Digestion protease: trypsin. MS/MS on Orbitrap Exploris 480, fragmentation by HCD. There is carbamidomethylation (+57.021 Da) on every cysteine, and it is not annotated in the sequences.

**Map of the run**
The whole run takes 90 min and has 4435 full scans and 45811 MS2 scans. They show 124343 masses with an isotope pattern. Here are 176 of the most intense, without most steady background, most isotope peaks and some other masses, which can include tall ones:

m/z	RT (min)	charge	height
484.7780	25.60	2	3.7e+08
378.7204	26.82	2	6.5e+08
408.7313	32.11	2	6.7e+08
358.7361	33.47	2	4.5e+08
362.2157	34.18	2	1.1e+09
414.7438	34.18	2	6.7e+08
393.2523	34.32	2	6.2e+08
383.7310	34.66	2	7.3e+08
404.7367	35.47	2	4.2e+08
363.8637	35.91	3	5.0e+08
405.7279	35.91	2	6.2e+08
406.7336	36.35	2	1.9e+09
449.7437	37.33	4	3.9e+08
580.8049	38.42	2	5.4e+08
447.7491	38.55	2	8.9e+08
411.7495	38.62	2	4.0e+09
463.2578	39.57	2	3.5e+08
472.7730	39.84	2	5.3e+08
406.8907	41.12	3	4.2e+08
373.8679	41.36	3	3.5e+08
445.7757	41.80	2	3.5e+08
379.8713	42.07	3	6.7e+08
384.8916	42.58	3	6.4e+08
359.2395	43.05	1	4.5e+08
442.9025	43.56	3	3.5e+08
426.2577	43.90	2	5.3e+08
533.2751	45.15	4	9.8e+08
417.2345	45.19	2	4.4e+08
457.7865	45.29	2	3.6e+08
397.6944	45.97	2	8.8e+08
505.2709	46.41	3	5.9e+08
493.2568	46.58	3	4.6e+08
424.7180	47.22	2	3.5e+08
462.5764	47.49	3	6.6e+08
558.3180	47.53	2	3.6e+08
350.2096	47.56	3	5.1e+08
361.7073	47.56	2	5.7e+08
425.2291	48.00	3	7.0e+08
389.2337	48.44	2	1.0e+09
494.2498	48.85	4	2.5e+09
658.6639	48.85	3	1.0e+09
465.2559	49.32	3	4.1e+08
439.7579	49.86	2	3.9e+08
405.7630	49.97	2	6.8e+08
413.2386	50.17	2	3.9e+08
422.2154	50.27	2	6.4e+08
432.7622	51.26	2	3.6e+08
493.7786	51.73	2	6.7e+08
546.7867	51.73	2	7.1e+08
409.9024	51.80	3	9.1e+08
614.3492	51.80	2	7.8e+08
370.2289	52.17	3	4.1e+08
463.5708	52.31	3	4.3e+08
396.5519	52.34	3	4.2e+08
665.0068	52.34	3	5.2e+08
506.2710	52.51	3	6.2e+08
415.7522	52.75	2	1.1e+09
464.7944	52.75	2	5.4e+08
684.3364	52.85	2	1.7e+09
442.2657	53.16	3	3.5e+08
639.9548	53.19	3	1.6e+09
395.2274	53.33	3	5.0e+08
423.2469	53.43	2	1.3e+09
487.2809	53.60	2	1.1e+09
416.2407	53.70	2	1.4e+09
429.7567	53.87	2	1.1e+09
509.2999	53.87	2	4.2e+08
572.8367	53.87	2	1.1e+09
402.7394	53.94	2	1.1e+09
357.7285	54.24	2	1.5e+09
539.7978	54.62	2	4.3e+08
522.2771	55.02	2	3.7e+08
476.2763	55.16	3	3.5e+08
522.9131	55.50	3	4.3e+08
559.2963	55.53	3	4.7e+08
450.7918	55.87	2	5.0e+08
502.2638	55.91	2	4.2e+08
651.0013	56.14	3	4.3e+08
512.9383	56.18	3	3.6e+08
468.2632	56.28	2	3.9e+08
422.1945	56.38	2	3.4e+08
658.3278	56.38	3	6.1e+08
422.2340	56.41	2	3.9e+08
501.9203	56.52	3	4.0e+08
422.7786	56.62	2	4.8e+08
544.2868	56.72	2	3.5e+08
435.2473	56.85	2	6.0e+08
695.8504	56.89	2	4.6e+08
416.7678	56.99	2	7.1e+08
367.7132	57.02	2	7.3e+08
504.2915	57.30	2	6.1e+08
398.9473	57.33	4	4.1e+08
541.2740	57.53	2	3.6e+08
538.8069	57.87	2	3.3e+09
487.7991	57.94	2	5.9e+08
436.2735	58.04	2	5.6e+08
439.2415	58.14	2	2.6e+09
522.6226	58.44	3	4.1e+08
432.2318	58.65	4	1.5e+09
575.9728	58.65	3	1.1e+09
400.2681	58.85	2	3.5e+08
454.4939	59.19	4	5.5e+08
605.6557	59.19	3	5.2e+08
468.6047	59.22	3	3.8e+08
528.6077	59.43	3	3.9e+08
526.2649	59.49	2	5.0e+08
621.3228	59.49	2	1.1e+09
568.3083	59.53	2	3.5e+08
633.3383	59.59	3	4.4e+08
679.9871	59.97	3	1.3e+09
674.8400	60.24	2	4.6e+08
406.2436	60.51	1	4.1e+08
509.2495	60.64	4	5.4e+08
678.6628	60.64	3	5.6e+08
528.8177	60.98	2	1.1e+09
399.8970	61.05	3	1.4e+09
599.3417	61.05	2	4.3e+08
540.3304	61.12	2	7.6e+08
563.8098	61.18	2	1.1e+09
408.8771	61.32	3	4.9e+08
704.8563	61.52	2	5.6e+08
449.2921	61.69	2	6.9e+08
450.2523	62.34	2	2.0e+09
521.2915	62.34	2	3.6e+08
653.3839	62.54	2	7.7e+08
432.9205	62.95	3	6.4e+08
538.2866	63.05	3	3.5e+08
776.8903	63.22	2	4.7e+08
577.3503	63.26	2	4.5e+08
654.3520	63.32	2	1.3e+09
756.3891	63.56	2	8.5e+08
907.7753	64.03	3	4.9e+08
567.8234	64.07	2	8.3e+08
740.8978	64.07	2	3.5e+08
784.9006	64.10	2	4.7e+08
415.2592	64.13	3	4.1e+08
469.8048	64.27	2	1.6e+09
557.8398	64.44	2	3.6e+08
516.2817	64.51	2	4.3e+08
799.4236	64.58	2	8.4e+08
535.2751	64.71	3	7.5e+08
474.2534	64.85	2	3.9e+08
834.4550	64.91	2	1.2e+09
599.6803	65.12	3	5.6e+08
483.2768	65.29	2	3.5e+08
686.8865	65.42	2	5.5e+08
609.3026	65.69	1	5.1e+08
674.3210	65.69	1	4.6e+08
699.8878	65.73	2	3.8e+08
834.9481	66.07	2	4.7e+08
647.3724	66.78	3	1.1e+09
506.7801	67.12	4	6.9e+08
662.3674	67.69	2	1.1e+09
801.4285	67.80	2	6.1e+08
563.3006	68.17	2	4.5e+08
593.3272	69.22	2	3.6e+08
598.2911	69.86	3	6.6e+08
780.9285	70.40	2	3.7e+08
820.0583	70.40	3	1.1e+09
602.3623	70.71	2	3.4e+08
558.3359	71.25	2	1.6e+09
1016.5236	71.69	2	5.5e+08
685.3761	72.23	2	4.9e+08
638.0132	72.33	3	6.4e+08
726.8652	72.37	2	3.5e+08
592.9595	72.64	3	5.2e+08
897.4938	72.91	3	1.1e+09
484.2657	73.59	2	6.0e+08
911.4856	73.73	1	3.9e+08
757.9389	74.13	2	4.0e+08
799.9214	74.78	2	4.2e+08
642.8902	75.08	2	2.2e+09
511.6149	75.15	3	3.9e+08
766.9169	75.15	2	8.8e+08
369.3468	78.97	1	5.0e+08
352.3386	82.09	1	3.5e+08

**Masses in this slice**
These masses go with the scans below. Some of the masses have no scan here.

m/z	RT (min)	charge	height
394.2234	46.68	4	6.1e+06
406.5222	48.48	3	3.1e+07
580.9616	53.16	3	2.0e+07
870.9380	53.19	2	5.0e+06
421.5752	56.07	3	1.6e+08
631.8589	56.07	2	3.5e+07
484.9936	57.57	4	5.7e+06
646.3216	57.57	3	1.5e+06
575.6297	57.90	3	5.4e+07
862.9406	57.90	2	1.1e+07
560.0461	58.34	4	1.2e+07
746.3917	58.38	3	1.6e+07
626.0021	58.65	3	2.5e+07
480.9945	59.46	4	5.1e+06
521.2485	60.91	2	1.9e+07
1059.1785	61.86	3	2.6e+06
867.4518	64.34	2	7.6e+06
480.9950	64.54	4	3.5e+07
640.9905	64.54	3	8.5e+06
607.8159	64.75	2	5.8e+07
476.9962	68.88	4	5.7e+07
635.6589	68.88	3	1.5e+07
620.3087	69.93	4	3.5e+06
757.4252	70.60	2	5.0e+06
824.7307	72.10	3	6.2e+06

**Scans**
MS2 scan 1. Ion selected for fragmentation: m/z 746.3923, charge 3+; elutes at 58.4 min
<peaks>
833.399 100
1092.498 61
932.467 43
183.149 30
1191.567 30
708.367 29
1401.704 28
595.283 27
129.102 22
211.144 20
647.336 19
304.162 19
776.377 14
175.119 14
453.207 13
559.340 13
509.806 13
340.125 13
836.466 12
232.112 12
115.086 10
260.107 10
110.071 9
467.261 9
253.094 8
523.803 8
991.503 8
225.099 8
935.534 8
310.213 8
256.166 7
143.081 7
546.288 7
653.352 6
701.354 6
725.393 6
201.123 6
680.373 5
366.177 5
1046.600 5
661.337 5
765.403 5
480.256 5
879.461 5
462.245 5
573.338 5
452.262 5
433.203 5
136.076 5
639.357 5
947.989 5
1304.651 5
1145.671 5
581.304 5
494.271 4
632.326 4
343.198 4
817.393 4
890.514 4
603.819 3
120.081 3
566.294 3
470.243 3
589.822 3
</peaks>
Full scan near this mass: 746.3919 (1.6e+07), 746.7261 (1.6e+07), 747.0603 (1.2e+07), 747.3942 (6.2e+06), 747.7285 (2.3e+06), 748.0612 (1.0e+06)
Annotated peaks:
175.119	y1
304.162	y2
433.203	y3
546.288	y4
647.336	y5
776.377	y6
833.399	y7
932.467	y8
1092.498	y9
1191.567	y10
1304.651	y11
1401.704	y12
701.354	y12(2+)
765.403	y13(2+)
879.461	y15(2+)
947.989	y16(2+)
991.503	y17(2+)
661.337	y17(3+)
143.081	b2
256.166	b3
343.198	b4
480.256	b5
595.283	b6
708.367	b7
836.466	b8
467.261	b9(2+)
1046.600	b10
523.803	b10(2+)
1145.671	b11
573.338	b11(2+)
653.352	b12(2+)
462.245	b5-H2O
115.086	a2
452.262	a5
680.373	a7
183.149	internal-PI-CO
201.123	internal-IS
211.144	internal-PI
225.099	internal-SH
232.112	internal-VC-CO
253.094	internal-HD
260.107	internal-VC
310.213	internal-PIV
340.125	internal-SHD
366.177	internal-HDI
453.207	internal-ISHD
470.243	internal-PIVC
494.271	internal-HDIK
110.071	imm(H)
Best match: AAISHDIKPIVCVGETLEER
Est. probability: 0.99

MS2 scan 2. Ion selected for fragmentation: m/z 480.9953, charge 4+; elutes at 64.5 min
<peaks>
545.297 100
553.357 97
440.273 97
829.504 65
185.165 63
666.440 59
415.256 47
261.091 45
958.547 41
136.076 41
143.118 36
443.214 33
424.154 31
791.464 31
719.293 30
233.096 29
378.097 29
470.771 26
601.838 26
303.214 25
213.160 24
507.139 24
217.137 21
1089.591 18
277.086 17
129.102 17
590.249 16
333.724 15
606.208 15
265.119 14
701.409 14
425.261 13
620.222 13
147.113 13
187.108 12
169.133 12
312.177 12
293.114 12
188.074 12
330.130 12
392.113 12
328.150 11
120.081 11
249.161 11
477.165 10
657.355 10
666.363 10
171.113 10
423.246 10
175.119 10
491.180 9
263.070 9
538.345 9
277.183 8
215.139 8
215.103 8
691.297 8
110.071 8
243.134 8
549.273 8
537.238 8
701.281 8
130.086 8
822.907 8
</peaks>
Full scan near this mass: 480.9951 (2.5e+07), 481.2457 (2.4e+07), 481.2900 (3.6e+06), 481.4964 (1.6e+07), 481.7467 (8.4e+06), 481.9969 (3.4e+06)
Annotated peaks:
147.113	y1
303.214	y2
440.273	y3
553.357	y4
277.183	y4(2+)
666.440	y5
333.724	y5(2+)
829.504	y6
415.256	y6(2+)
958.547	y7
1089.591	y8
545.297	y8(2+)
601.838	y9(2+)
666.363	y10(2+)
213.160	b2
443.214	b4
590.249	b5
719.293	b6
129.102	y1-H2O
130.086	y1-NH3
423.246	y3-NH3
470.771	y7-H2O(2+)
657.355	y10-H2O(2+)
701.281	b6-H2O
185.165	a2
691.297	a6
187.108	internal-VD-CO
215.103	internal-VD
215.139	internal-EL-CO
233.096	internal-ME-CO
243.134	internal-EL
261.091	internal-ME
263.070	internal-DM[+15.9949]
265.119	internal-EY-CO
277.086	internal-M[+15.9949]E
293.114	internal-EY
330.130	internal-VDD
378.097	internal-DDM[+15.9949]
392.113	internal-DM[+15.9949]E
424.154	internal-MEY
477.165	internal-VDDM[+15.9949]
507.139	internal-DDM[+15.9949]E
537.238	internal-LMEY
110.071	imm(H)
136.076	imm(Y)
Best match: IVDDM[+15.9949]ELMEYLIHRK
Est. probability: 0.99

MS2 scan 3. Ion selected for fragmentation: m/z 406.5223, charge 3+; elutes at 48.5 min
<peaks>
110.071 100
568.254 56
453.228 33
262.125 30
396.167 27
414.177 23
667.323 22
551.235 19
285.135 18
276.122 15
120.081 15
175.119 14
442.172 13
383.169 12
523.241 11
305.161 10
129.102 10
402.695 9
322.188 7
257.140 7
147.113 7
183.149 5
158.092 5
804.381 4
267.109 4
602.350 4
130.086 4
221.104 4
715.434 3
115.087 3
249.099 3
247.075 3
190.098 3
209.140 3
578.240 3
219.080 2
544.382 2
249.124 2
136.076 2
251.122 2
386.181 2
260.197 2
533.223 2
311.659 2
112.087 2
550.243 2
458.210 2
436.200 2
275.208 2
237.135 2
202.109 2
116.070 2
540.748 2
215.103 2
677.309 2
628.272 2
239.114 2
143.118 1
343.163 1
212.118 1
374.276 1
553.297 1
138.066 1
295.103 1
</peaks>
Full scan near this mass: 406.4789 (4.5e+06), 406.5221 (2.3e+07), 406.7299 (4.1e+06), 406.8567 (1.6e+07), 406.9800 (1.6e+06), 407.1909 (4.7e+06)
Annotated peaks:
175.119	y1
322.188	y2
453.228	y3
568.254	y4
667.323	y5
804.381	y6
402.695	y6(2+)
540.748	y8(2+)
285.135	b2
414.177	b3
551.235	b4
276.122	b4(2+)
383.169	b6(2+)
158.092	y1-NH3
305.161	y2-NH3
436.200	y3-NH3
550.243	y4-H2O
458.210	y7-H2O(2+)
396.167	b3-H2O
533.223	b4-H2O
257.140	a2
386.181	a3
523.241	a4
209.140	internal-HV-CO
215.103	internal-VD
219.080	internal-DM-CO
237.135	internal-HV
239.114	internal-EH-CO
247.075	internal-DM
249.099	internal-EH-H2O
267.109	internal-EH
110.071	imm(H)
112.087	imm(R-NH3)
120.081	imm(F)
Best match: HFEHVDMFR
Est. probability: 0.99

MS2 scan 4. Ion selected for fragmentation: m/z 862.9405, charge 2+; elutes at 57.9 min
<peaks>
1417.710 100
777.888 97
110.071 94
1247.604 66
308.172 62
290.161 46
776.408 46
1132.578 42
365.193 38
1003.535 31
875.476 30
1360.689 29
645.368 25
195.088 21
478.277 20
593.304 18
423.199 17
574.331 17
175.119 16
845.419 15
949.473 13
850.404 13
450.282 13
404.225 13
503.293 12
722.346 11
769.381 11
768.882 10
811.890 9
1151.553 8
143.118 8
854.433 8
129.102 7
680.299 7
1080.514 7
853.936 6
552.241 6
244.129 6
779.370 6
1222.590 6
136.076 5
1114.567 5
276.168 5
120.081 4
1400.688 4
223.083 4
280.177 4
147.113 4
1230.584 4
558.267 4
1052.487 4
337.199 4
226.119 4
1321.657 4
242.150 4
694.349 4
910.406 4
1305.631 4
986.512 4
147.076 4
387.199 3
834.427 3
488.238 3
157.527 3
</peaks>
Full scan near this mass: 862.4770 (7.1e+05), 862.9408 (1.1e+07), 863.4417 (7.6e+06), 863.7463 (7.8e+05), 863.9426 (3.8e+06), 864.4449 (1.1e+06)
Annotated peaks:
175.119	y1
276.168	y2
404.225	y3
503.293	y4
574.331	y5
645.368	y6
776.408	y7
875.476	y8
1003.535	y9
1132.578	y10
1247.604	y11
1360.689	y12
1417.710	y13
777.888	y14(2+)
834.427	y15(2+)
308.172	b3
365.193	b4
478.277	b5
593.304	b6
722.346	b7
850.404	b8
949.473	b9
1080.514	b10
1151.553	b11
1222.590	b12
1321.657	b13
387.199	y3-NH3
986.512	y9-NH3
1114.567	y10-H2O
1230.584	y11-NH3
1400.688	y13-NH3
768.882	y14-H2O(2+)
769.381	y14-NH3(2+)
290.161	b3-H2O
143.118	a2
280.177	a3
337.199	a4
450.282	a5
694.349	a7
853.936	precursor-H2O(2+)
854.433	precursor-NH3(2+)
195.088	internal-HG
242.150	internal-AAV
423.199	internal-HGLD
110.071	imm(H)
Best match: GIHGLDEQVMAAVQTR
Est. probability: 0.99

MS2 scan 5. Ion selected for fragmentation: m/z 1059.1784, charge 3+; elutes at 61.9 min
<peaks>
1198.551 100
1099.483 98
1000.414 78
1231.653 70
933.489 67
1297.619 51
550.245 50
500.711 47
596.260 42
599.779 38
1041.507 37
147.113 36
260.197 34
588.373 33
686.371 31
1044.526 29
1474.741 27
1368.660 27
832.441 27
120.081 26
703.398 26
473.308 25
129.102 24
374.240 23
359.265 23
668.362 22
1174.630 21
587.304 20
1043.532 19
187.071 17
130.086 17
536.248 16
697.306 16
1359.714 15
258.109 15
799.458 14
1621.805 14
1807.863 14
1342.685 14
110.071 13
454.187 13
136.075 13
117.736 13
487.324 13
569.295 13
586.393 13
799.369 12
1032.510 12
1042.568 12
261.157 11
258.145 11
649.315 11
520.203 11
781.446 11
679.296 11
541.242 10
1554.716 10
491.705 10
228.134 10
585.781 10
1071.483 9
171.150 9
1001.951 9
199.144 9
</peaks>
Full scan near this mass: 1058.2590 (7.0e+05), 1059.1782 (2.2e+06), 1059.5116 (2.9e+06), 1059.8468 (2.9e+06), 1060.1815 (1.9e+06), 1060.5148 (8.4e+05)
Annotated peaks: -
Best match: no peptide assigned

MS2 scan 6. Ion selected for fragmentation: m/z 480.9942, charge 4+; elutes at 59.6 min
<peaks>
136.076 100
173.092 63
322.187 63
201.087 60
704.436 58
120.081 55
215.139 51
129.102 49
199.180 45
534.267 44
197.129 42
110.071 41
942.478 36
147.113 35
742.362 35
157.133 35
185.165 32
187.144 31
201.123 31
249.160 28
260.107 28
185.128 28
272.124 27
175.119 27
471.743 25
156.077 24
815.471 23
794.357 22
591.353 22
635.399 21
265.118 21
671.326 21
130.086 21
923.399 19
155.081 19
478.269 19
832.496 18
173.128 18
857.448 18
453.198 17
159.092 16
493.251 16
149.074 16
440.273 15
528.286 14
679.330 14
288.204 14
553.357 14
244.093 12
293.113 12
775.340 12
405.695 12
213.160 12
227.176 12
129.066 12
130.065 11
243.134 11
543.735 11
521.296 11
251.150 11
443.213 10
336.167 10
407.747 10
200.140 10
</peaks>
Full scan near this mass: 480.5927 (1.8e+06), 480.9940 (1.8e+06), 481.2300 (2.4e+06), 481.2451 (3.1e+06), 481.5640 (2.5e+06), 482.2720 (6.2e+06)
The same precursor as scan 2, but 5 min earlier. A modification may sit on another residue here, which would move the fragments between the two sites. The peaks in common include scan 2's b2, b4, y1, y3 and y4.
Annotated peaks:
147.113	y1
440.273	y3
553.357	y4
213.160	b2
443.213	b4
129.102	y1-H2O
130.086	y1-NH3
185.165	a2
110.071	imm(H)
136.076	imm(Y)
Best match: IVDDMELM[+15.9949]EYLIHRK
Est. probability: 0.70
Alternatives: IVDDM[+15.9949]ELMEYLIHRK, probability 0.20
Too few site-determining ions to place the modification firmly.
Likely co-fragmented peptide: AEALISIAHPDFR (3+), giving y1 175.119, b2 201.087, b3 272.124, y2 322.187, y4 534.267, y5 671.326, y6 742.362, y8 942.478

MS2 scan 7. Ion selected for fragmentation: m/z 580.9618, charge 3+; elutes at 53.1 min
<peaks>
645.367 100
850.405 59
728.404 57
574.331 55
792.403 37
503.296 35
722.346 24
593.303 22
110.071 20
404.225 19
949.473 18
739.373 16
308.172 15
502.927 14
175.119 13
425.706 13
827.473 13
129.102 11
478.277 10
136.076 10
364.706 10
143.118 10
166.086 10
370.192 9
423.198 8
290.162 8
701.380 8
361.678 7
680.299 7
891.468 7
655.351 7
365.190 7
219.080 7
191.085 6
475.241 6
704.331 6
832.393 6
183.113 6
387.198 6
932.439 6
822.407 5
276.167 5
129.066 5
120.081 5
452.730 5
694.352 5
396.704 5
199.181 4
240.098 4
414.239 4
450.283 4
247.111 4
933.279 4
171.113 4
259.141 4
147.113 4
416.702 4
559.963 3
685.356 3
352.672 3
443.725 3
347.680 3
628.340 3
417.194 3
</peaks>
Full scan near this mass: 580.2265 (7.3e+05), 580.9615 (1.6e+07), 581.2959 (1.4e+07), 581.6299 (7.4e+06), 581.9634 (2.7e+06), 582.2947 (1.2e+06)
Compared with scan 4, this peptide measures about 16.00 Da heavier. Shared peaks include scan 4's b8, b9, y1, y2, y3, y4, y5 and y6. Moved by the same mass: scan 4's y7 to 792.403, y8 to 891.468.
Annotated peaks:
175.119	y1
276.167	y2
404.225	y3
503.296	y4
574.331	y5
645.367	y6
792.403	y7
396.704	y7(2+)
891.468	y8
171.113	b2
308.172	b3
365.190	b4
478.277	b5
593.303	b6
722.346	b7
361.678	b7(2+)
850.405	b8
425.706	b8(2+)
949.473	b9
475.241	b9(2+)
259.141	y2-NH3
387.198	y3-NH3
628.340	y6-NH3
728.404	y7-CH4SO
364.706	y7-CH4SO(2+)
827.473	y8-CH4SO
290.162	b3-H2O
704.331	b7-H2O
352.672	b7-H2O(2+)
832.393	b8-H2O
416.702	b8-H2O(2+)
417.194	b8-NH3(2+)
932.439	b9-NH3
143.118	a2
450.283	a5
694.352	a7
822.407	a8
191.085	internal-M[+15.9949]A-CO
219.080	internal-M[+15.9949]A
247.111	internal-VM[+15.9949]
423.198	internal-HGLD
110.071	imm(H)
Best match: GIHGLDEQVM[+15.9949]AAVQTR
Est. probability: 0.99

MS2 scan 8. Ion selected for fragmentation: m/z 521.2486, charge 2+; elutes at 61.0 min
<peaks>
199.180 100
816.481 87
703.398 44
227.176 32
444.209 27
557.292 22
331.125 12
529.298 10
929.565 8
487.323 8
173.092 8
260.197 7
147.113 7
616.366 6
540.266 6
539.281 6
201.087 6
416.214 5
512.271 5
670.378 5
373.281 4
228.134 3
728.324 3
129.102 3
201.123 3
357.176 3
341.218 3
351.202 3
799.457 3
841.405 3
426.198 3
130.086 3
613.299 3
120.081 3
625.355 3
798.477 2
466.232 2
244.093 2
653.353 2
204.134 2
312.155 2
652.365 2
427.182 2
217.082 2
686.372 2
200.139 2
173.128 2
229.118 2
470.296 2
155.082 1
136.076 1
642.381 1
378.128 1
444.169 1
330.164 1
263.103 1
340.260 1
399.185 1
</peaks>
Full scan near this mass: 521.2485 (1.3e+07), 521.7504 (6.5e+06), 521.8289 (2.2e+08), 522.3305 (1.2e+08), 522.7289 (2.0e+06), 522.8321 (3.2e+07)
Annotated peaks:
147.113	y1
204.134	y2
351.202	y3
466.232	y4
613.299	y5
728.324	y6
841.405	y7
201.087	b2
129.102	y1-H2O
130.086	y1-NH3
173.092	a2
120.081	imm(F)
Best match: AELDFDFGK
Est. probability: 0.90

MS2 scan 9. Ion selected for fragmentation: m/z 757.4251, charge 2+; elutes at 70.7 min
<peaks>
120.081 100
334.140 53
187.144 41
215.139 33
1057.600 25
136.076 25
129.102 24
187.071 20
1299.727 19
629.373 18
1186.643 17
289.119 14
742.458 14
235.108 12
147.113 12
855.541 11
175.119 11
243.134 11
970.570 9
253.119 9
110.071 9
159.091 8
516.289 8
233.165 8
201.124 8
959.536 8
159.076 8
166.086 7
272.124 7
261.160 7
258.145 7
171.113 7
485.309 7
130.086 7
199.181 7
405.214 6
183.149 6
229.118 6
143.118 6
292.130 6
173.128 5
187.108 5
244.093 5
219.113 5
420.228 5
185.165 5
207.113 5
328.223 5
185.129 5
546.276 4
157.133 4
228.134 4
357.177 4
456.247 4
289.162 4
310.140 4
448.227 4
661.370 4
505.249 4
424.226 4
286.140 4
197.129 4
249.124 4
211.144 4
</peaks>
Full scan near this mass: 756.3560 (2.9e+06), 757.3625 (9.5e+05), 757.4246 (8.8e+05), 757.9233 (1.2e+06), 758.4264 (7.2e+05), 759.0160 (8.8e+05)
Annotated peaks:
147.113	y1
420.228	y4
661.370	y7
959.536	y10
272.124	b3
456.247	b5
129.102	y1-H2O
130.086	y1-NH3
201.124	y2-NH3
516.289	y5-NH3
Best match: GDVLAVAQVAGIMAAK
Est. probability: 0.90

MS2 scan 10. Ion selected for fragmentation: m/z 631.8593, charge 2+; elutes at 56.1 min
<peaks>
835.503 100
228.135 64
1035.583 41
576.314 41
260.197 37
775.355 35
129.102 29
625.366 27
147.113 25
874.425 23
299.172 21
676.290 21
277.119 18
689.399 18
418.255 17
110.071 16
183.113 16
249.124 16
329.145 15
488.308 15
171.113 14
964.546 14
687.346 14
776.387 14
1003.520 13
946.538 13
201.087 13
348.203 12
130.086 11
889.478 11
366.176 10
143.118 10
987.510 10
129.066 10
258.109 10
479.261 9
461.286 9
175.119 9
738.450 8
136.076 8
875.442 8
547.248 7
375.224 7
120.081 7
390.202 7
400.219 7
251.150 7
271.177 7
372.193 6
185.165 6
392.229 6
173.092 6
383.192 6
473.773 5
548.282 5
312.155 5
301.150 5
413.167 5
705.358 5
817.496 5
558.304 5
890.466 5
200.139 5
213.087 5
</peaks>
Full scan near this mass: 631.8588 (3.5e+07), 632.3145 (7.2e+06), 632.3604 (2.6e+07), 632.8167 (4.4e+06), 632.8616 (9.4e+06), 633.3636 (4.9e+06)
Annotated peaks: -
Best match: no peptide assigned

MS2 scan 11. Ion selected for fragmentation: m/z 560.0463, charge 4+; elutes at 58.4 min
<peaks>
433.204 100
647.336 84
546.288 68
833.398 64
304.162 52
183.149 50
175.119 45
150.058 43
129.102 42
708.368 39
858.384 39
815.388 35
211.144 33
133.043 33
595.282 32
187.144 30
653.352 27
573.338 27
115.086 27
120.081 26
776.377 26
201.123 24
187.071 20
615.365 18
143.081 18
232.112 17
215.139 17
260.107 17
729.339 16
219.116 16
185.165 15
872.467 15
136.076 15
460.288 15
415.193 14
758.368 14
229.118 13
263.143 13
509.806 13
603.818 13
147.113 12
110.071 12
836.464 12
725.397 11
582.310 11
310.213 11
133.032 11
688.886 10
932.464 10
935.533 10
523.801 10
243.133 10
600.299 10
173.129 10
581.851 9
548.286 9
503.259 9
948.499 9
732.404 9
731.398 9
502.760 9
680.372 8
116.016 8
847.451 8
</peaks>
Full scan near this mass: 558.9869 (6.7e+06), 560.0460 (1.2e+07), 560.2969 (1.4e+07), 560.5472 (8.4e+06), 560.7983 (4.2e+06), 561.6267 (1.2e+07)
The same neutral mass as scan 1, at another charge and at about the same time. Recurring here: scan 1's y1, y2, y3, y4, y5, y6, y7 and y8.
Annotated peaks:
175.119	y1
304.162	y2
433.204	y3
546.288	y4
647.336	y5
776.377	y6
833.398	y7
932.464	y8
143.081	b2
595.282	b6
708.368	b7
836.464	b8
523.801	b10(2+)
573.338	b11(2+)
653.352	b12(2+)
731.398	b14(2+)
415.193	y3-H2O
758.368	y6-H2O
815.388	y7-H2O
115.086	a2
680.372	a7
173.129	internal-IS-CO
183.149	internal-PI-CO
187.071	internal-GE
187.144	internal-TL-CO
201.123	internal-IS
211.144	internal-PI
215.139	internal-TL
229.118	internal-DI
232.112	internal-VC-CO
243.133	internal-LE
260.107	internal-VC
310.213	internal-PIV
110.071	imm(H)
133.043	imm(C(cam))
Best match: AAISHDIKPIVCVGETLEER
Est. probability: 0.99

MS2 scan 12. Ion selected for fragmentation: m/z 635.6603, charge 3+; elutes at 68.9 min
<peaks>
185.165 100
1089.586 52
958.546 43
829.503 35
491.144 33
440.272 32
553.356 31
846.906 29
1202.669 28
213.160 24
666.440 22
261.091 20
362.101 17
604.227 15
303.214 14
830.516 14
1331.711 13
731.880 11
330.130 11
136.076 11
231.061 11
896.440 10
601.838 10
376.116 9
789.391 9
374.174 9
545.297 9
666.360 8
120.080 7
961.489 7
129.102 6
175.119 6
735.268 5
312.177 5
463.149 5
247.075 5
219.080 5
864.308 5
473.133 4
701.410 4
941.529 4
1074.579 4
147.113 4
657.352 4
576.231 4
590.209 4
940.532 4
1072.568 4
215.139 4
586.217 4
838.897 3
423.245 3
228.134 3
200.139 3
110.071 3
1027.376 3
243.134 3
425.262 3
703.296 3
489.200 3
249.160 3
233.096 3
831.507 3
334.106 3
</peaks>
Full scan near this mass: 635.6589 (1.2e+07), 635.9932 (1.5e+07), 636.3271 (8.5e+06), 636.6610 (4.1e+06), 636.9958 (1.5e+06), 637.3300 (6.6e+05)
Relative to scan 2, this peptide measures about 15.99 Da lighter. Shared peaks include that scan's y4, y5, y6, y7, y8, y8(2+), y9(2+) and y10(2+). Shifted by that mass: scan 2's b6 to 703.296.
Annotated peaks:
147.113	y1
303.214	y2
440.272	y3
553.356	y4
666.440	y5
829.503	y6
958.546	y7
1089.586	y8
545.297	y8(2+)
1202.669	y9
601.838	y9(2+)
1331.711	y10
666.360	y10(2+)
731.880	y11(2+)
789.391	y12(2+)
846.906	y13(2+)
896.440	y14(2+)
213.160	b2
703.296	b6
129.102	y1-H2O
423.245	y3-NH3
940.532	y7-H2O
1072.568	y8-NH3
657.352	y10-H2O(2+)
185.165	a2
215.139	internal-EL-CO
219.080	internal-DM-CO
231.061	internal-DD
233.096	internal-ME-CO
243.134	internal-EL
247.075	internal-DM
261.091	internal-ME
330.130	internal-VDD
362.101	internal-DDM
374.174	internal-MEL
376.116	internal-DME
489.200	internal-DMEL
491.144	internal-DDME
110.071	imm(H)
136.076	imm(Y)
941.529	y7-H2O isotope
Best match: IVDDMELMEYLIHRK
Est. probability: 0.99

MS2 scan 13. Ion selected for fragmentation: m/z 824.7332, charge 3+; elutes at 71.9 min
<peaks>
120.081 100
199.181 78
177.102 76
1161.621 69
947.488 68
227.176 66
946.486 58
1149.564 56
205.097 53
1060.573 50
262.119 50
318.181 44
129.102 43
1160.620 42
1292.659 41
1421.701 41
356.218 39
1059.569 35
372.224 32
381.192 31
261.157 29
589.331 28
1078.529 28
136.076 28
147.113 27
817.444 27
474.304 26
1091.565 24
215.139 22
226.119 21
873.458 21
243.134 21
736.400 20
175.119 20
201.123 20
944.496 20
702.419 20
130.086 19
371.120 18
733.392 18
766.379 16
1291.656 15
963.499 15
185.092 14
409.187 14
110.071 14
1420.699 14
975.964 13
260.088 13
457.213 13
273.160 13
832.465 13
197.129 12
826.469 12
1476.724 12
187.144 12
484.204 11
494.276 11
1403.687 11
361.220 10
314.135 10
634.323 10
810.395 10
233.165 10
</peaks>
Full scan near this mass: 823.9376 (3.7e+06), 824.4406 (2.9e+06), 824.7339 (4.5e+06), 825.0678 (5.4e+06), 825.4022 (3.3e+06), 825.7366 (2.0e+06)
Annotated peaks: -
Best match: no confident match

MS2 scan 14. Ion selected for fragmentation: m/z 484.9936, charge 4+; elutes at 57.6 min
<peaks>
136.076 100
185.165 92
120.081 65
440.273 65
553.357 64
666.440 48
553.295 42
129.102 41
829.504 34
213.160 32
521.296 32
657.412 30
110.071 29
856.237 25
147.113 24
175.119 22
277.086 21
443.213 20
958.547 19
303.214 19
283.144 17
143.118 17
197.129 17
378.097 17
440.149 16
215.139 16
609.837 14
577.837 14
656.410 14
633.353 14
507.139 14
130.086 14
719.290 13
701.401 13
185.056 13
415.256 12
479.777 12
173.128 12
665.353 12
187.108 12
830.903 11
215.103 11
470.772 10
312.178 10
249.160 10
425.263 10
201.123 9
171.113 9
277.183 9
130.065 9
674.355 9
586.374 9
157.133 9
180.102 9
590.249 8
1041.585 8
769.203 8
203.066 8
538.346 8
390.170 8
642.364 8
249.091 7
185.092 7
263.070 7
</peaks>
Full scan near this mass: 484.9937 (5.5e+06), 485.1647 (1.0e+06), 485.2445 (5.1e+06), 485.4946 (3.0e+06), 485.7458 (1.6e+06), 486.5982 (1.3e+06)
Compared with scan 2, the neutral mass is about 15.99 Da heavier. Shared peaks include scan 2's y2, y3, y4, y4(2+), y5, y6, y6(2+) and y7. Shifted by that mass, divided by the ion's charge: scan 2's y8(2+) to 553.295, y9(2+) to 609.837, y10(2+) to 674.355.
Annotated peaks:
147.113	y1
303.214	y2
440.273	y3
553.357	y4
277.183	y4(2+)
666.440	y5
829.504	y6
415.256	y6(2+)
958.547	y7
479.777	y7(2+)
553.295	y8(2+)
609.837	y9(2+)
674.355	y10(2+)
213.160	b2
443.213	b4
590.249	b5
719.290	b6
129.102	y1-H2O
130.086	y1-NH3
470.772	y7-H2O(2+)
1041.585	y8-CH4SO
521.296	y8-CH4SO(2+)
577.837	y9-CH4SO(2+)
642.364	y10-CH4SO(2+)
665.353	y10-H2O(2+)
185.165	a2
187.108	internal-VD-CO
215.103	internal-VD
249.091	internal-M[+15.9949]E-CO
263.070	internal-DM[+15.9949]
277.086	internal-M[+15.9949]E
378.097	internal-DDM[+15.9949]
390.170	internal-M[+15.9949]EL
440.149	internal-M[+15.9949]EY
507.139	internal-DDM[+15.9949]E
110.071	imm(H)
136.076	imm(Y)
Best match: IVDDM[+15.9949]ELM[+15.9949]EYLIHRK
Est. probability: 0.99

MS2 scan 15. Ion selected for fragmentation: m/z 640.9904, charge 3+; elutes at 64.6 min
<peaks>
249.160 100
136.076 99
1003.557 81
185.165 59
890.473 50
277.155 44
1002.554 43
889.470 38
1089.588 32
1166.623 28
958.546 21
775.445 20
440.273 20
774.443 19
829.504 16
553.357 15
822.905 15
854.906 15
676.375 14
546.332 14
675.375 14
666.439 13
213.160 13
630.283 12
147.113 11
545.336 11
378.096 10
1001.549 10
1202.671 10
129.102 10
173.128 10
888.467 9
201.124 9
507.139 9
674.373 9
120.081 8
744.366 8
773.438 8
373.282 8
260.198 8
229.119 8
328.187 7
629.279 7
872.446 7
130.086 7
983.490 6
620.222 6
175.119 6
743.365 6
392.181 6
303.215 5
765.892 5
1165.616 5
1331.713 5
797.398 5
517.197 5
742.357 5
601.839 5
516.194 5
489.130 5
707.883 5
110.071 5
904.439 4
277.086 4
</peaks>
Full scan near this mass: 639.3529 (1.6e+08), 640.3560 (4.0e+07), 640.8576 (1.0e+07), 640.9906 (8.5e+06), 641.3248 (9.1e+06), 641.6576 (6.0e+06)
Same neutral mass as scan 2, in a different charge state and at about the same time. Shared peaks include that scan's y2, y3, y4, y5, y6, y7, y8 and y9(2+).
Annotated peaks:
147.113	y1
303.215	y2
440.273	y3
553.357	y4
666.439	y5
829.504	y6
958.546	y7
1089.588	y8
1202.671	y9
601.839	y9(2+)
1331.713	y10
797.398	y12(2+)
854.906	y13(2+)
904.439	y14(2+)
213.160	b2
328.187	b3
129.102	y1-H2O
130.086	y1-NH3
822.905	y13-CH4SO(2+)
872.446	y14-CH4SO(2+)
185.165	a2
378.096	internal-DDM[+15.9949]
507.139	internal-DDM[+15.9949]E
110.071	imm(H)
136.076	imm(Y)
Best match: IVDDM[+15.9949]ELMEYLIHRK
Est. probability: 0.99

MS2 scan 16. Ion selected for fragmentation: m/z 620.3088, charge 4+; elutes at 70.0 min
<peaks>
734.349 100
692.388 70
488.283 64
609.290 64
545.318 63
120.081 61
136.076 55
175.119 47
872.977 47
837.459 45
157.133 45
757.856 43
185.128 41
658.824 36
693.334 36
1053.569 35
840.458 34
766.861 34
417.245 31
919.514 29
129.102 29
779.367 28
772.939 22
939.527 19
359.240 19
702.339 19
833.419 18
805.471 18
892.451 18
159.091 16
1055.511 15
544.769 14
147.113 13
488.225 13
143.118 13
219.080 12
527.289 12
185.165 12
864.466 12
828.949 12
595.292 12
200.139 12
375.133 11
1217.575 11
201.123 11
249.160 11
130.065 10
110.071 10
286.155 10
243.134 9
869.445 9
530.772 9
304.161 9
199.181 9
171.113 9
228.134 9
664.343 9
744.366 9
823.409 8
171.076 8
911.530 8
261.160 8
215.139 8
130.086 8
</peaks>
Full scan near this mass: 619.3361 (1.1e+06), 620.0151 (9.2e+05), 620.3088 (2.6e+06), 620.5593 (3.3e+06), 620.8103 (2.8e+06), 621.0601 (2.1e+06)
Annotated peaks:
175.119	y1
304.161	y2
417.245	y3
488.283	y4
734.349	y6
833.419	y7
664.343	y17(3+)
375.133	b3
544.769	b9(2+)
1217.575	b10
609.290	b10(2+)
658.824	b11(2+)
702.339	b12(2+)
766.861	b13(2+)
823.409	b14(2+)
693.334	b12-H2O(2+)
757.856	b13-H2O(2+)
219.080	a2
110.071	imm(H)
Best match: MDQIVHHNLEVSELVDMALER
Est. probability: 0.99
Likely co-fragmented peptide: LAETRPTAVNLFWALR (3+), giving b2 185.128, y3 359.240, y4 545.318, y5 692.388, y6 805.471, b8 840.458, y7 919.514, b9 939.527, b10 1053.569

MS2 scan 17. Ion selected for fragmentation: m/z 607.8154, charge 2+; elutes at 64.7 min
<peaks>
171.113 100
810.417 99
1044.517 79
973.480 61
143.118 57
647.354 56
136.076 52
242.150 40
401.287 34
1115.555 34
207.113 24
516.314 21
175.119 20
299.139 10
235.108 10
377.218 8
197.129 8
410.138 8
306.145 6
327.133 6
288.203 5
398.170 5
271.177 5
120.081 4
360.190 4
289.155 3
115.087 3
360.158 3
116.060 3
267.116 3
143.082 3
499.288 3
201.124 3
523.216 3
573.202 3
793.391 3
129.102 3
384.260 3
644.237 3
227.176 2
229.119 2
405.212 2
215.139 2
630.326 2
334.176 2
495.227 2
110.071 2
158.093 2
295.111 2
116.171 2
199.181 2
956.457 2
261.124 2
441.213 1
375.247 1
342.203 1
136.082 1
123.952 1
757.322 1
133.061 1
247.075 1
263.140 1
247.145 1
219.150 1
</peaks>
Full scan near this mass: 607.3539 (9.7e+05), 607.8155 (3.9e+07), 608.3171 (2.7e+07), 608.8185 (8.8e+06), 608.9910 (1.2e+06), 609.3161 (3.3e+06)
Annotated peaks:
175.119	y1
288.203	y2
401.287	y3
516.314	y4
647.354	y5
810.417	y6
973.480	y7
1044.517	y8
1115.555	y9
171.113	b2
242.150	b3
405.212	b4
158.093	y1-NH3
271.177	y2-NH3
384.260	y3-NH3
499.288	y4-NH3
630.326	y5-NH3
793.391	y6-NH3
956.457	y7-NH3
143.118	a2
377.218	a4
115.087	internal-AA-CO
143.082	internal-AA
199.181	internal-IL-CO
201.124	internal-DI-CO
207.113	internal-AY-CO
227.176	internal-IL
229.119	internal-DI
235.108	internal-AY
247.075	internal-MD
267.116	internal-YM-CO
295.111	internal-YM
299.139	internal-YY-CO
306.145	internal-AAY
327.133	internal-YY
342.203	internal-DIL
360.158	internal-MDI
398.170	internal-AYY
410.138	internal-YMD
573.202	internal-YYMD
136.076	imm(Y)
Best match: VAAYYMDILR
Est. probability: 0.99

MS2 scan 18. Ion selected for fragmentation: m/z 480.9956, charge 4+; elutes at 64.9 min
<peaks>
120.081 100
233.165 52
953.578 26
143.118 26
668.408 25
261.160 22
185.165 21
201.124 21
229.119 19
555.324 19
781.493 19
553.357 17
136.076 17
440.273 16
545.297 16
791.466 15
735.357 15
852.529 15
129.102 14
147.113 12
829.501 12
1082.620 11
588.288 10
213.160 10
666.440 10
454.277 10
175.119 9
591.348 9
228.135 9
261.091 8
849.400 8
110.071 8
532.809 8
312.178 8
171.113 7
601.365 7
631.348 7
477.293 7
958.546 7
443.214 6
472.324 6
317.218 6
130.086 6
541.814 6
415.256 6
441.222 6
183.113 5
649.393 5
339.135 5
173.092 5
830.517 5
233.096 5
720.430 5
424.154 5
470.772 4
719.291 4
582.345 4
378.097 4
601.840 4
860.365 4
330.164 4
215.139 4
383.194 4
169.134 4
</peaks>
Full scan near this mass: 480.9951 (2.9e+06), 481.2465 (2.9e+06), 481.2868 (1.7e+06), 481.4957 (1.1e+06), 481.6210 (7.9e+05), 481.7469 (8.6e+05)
The same precursor as scan 2 and at about the same time. The peaks in common include that scan's y3, y4, y5, y6, y6(2+), y7, y8(2+) and y9(2+).
Annotated peaks:
147.113	y1
440.273	y3
553.357	y4
666.440	y5
829.501	y6
415.256	y6(2+)
958.546	y7
545.297	y8(2+)
601.840	y9(2+)
213.160	b2
443.214	b4
719.291	b6
129.102	y1-H2O
130.086	y1-NH3
470.772	y7-H2O(2+)
185.165	a2
378.097	internal-DDM[+15.9949]
424.154	internal-MEY
110.071	imm(H)
136.076	imm(Y)
Best match: IVDDM[+15.9949]ELMEYLIHRK
Est. probability: 0.99
Likely co-fragmented peptide: FLVETALLTHGLK (3+), giving b2 261.160, y3 317.218, y4 454.277, y5 555.324, y6 668.408, y7 781.493, y8 852.529, y9 953.578, y10 1082.620

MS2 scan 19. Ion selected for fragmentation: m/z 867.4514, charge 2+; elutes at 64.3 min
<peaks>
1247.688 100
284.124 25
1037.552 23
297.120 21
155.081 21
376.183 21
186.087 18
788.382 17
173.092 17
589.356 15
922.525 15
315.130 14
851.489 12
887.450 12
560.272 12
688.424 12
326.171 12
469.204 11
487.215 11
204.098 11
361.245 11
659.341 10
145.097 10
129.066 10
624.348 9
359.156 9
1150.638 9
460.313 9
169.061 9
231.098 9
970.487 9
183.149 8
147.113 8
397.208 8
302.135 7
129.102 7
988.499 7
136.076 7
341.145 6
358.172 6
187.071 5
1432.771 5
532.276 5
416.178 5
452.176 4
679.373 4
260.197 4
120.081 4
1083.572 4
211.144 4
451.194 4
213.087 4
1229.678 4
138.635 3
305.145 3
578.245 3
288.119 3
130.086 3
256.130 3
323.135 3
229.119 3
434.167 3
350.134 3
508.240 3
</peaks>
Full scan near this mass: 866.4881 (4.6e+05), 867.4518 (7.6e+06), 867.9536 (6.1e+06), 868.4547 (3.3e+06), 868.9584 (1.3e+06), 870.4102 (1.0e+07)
Annotated peaks:
147.113	y1
260.197	y2
361.245	y3
460.313	y4
589.356	y5
688.424	y6
851.489	y7
922.525	y8
1037.552	y9
1150.638	y10
1247.688	y11
624.348	y11(2+)
1432.771	y13
173.092	b2
302.135	b3
359.156	b4
487.215	b5
129.102	y1-H2O
130.086	y1-NH3
1229.678	y11-H2O
679.373	y12-H2O(2+)
155.081	b2-H2O
284.124	b3-H2O
341.145	b4-H2O
469.204	b5-H2O
145.097	a2
169.061	internal-EG-H2O
183.149	internal-PL-CO
186.087	internal-GQ
187.071	internal-EG
211.144	internal-PL
213.087	internal-TE-H2O
229.119	internal-LD
231.098	internal-TE
288.119	internal-TEG
297.120	internal-EGQ-H2O
315.130	internal-EGQ
326.171	internal-PLD
350.134	internal-DAY
397.208	internal-PLDA
416.178	internal-TEGQ
560.272	internal-PLDAY
659.341	internal-PLDAYV
136.076	imm(Y)
Best match: ATEGQPLDAYVEVTLK
Est. probability: 0.99

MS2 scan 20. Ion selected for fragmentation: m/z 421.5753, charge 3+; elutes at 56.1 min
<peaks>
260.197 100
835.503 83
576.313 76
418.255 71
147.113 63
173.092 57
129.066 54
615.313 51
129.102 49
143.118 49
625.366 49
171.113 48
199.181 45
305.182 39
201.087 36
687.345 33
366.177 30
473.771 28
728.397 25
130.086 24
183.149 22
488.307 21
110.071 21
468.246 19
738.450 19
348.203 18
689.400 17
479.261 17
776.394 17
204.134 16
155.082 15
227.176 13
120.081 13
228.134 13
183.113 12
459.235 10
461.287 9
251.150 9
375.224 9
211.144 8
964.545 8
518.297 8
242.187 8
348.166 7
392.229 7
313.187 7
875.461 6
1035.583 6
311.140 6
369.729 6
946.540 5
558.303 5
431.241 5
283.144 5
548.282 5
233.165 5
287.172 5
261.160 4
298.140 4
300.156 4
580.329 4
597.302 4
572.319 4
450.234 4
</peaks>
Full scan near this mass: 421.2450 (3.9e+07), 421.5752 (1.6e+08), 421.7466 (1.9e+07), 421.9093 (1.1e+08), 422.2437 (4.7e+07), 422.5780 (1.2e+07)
Annotated peaks: -
Best match: no confident match

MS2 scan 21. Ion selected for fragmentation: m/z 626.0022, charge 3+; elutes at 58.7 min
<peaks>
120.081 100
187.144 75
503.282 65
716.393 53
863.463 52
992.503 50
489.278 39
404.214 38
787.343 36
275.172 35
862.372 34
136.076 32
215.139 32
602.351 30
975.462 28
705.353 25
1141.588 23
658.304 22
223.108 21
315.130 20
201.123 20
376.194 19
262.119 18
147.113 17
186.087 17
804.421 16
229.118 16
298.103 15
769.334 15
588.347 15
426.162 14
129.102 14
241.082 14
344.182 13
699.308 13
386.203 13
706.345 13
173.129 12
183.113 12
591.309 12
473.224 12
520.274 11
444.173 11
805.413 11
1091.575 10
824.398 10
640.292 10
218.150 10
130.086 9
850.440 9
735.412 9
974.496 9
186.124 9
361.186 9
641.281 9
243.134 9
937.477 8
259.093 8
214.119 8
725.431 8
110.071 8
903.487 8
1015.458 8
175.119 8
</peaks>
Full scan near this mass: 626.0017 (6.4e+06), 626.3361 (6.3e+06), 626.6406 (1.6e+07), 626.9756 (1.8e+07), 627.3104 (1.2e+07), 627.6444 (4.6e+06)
Annotated peaks:
175.119	y1
376.194	y4
489.278	y5
588.347	y6
735.412	y7
850.440	y8
201.123	b2
725.431	b7
1141.588	b11
183.113	b2-H2O
214.119	b4-NH3(2+)
173.129	a2
344.182	internal-LTE
120.081	imm(F)
Best match: VTSRPALTEADFVISGGR
Est. probability: 0.90

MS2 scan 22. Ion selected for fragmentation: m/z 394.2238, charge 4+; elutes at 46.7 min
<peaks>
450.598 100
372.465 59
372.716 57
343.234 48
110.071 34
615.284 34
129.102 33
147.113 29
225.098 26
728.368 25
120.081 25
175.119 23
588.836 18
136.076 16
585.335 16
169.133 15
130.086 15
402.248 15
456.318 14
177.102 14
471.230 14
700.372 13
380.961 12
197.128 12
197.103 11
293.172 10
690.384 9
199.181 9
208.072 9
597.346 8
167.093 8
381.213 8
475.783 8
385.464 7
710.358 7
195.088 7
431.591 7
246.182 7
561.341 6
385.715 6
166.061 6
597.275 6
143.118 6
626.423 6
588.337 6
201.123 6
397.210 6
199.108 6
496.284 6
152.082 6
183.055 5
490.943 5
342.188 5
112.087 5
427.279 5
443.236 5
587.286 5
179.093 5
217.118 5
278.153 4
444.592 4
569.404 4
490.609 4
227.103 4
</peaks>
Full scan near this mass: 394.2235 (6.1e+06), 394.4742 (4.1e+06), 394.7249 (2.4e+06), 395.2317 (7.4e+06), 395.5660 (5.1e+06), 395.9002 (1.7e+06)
Annotated peaks:
175.119	y1
402.248	y6(2+)
475.783	y7(2+)
597.346	y9(2+)
431.591	y10(3+)
450.598	y11(3+)
496.284	y12(3+)
372.465	y12(4+)
225.098	b2
427.279	y3-NH3
588.337	y9-H2O(2+)
588.836	y9-NH3(2+)
197.103	a2
110.071	imm(H)
112.087	imm(R-NH3)
120.081	imm(F)
136.076	imm(Y)
372.716	y12(4+) isotope
Best match: SHGVSRFPVYLRR
Est. probability: 0.99

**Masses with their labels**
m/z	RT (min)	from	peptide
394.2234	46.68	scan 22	SHGVSRFPVYLRR
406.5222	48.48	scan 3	HFEHVDMFR
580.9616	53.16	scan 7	GIHGLDEQVM[+15.9949]AAVQTR
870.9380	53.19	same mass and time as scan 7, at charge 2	GIHGLDEQVM[+15.9949]AAVQTR
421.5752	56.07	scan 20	no label
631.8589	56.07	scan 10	no label
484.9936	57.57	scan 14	IVDDM[+15.9949]ELM[+15.9949]EYLIHRK
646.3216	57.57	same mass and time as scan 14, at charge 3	IVDDM[+15.9949]ELM[+15.9949]EYLIHRK
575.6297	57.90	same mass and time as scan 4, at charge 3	GIHGLDEQVMAAVQTR
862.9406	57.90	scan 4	GIHGLDEQVMAAVQTR
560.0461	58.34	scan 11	AAISHDIKPIVCVGETLEER
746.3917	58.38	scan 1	AAISHDIKPIVCVGETLEER
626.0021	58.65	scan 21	VTSRPALTEADFVISGGR
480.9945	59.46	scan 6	IVDDMELM[+15.9949]EYLIHRK (site uncertain)
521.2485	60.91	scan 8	AELDFDFGK
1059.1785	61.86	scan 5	no label
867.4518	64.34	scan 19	ATEGQPLDAYVEVTLK
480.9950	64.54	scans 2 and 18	IVDDM[+15.9949]ELMEYLIHRK
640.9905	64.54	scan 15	IVDDM[+15.9949]ELMEYLIHRK
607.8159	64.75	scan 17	VAAYYMDILR
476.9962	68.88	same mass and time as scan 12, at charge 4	IVDDMELMEYLIHRK
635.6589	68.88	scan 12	IVDDMELMEYLIHRK
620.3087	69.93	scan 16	MDQIVHHNLEVSELVDMALER
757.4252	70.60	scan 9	GDVLAVAQVAGIMAAK
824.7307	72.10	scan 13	no label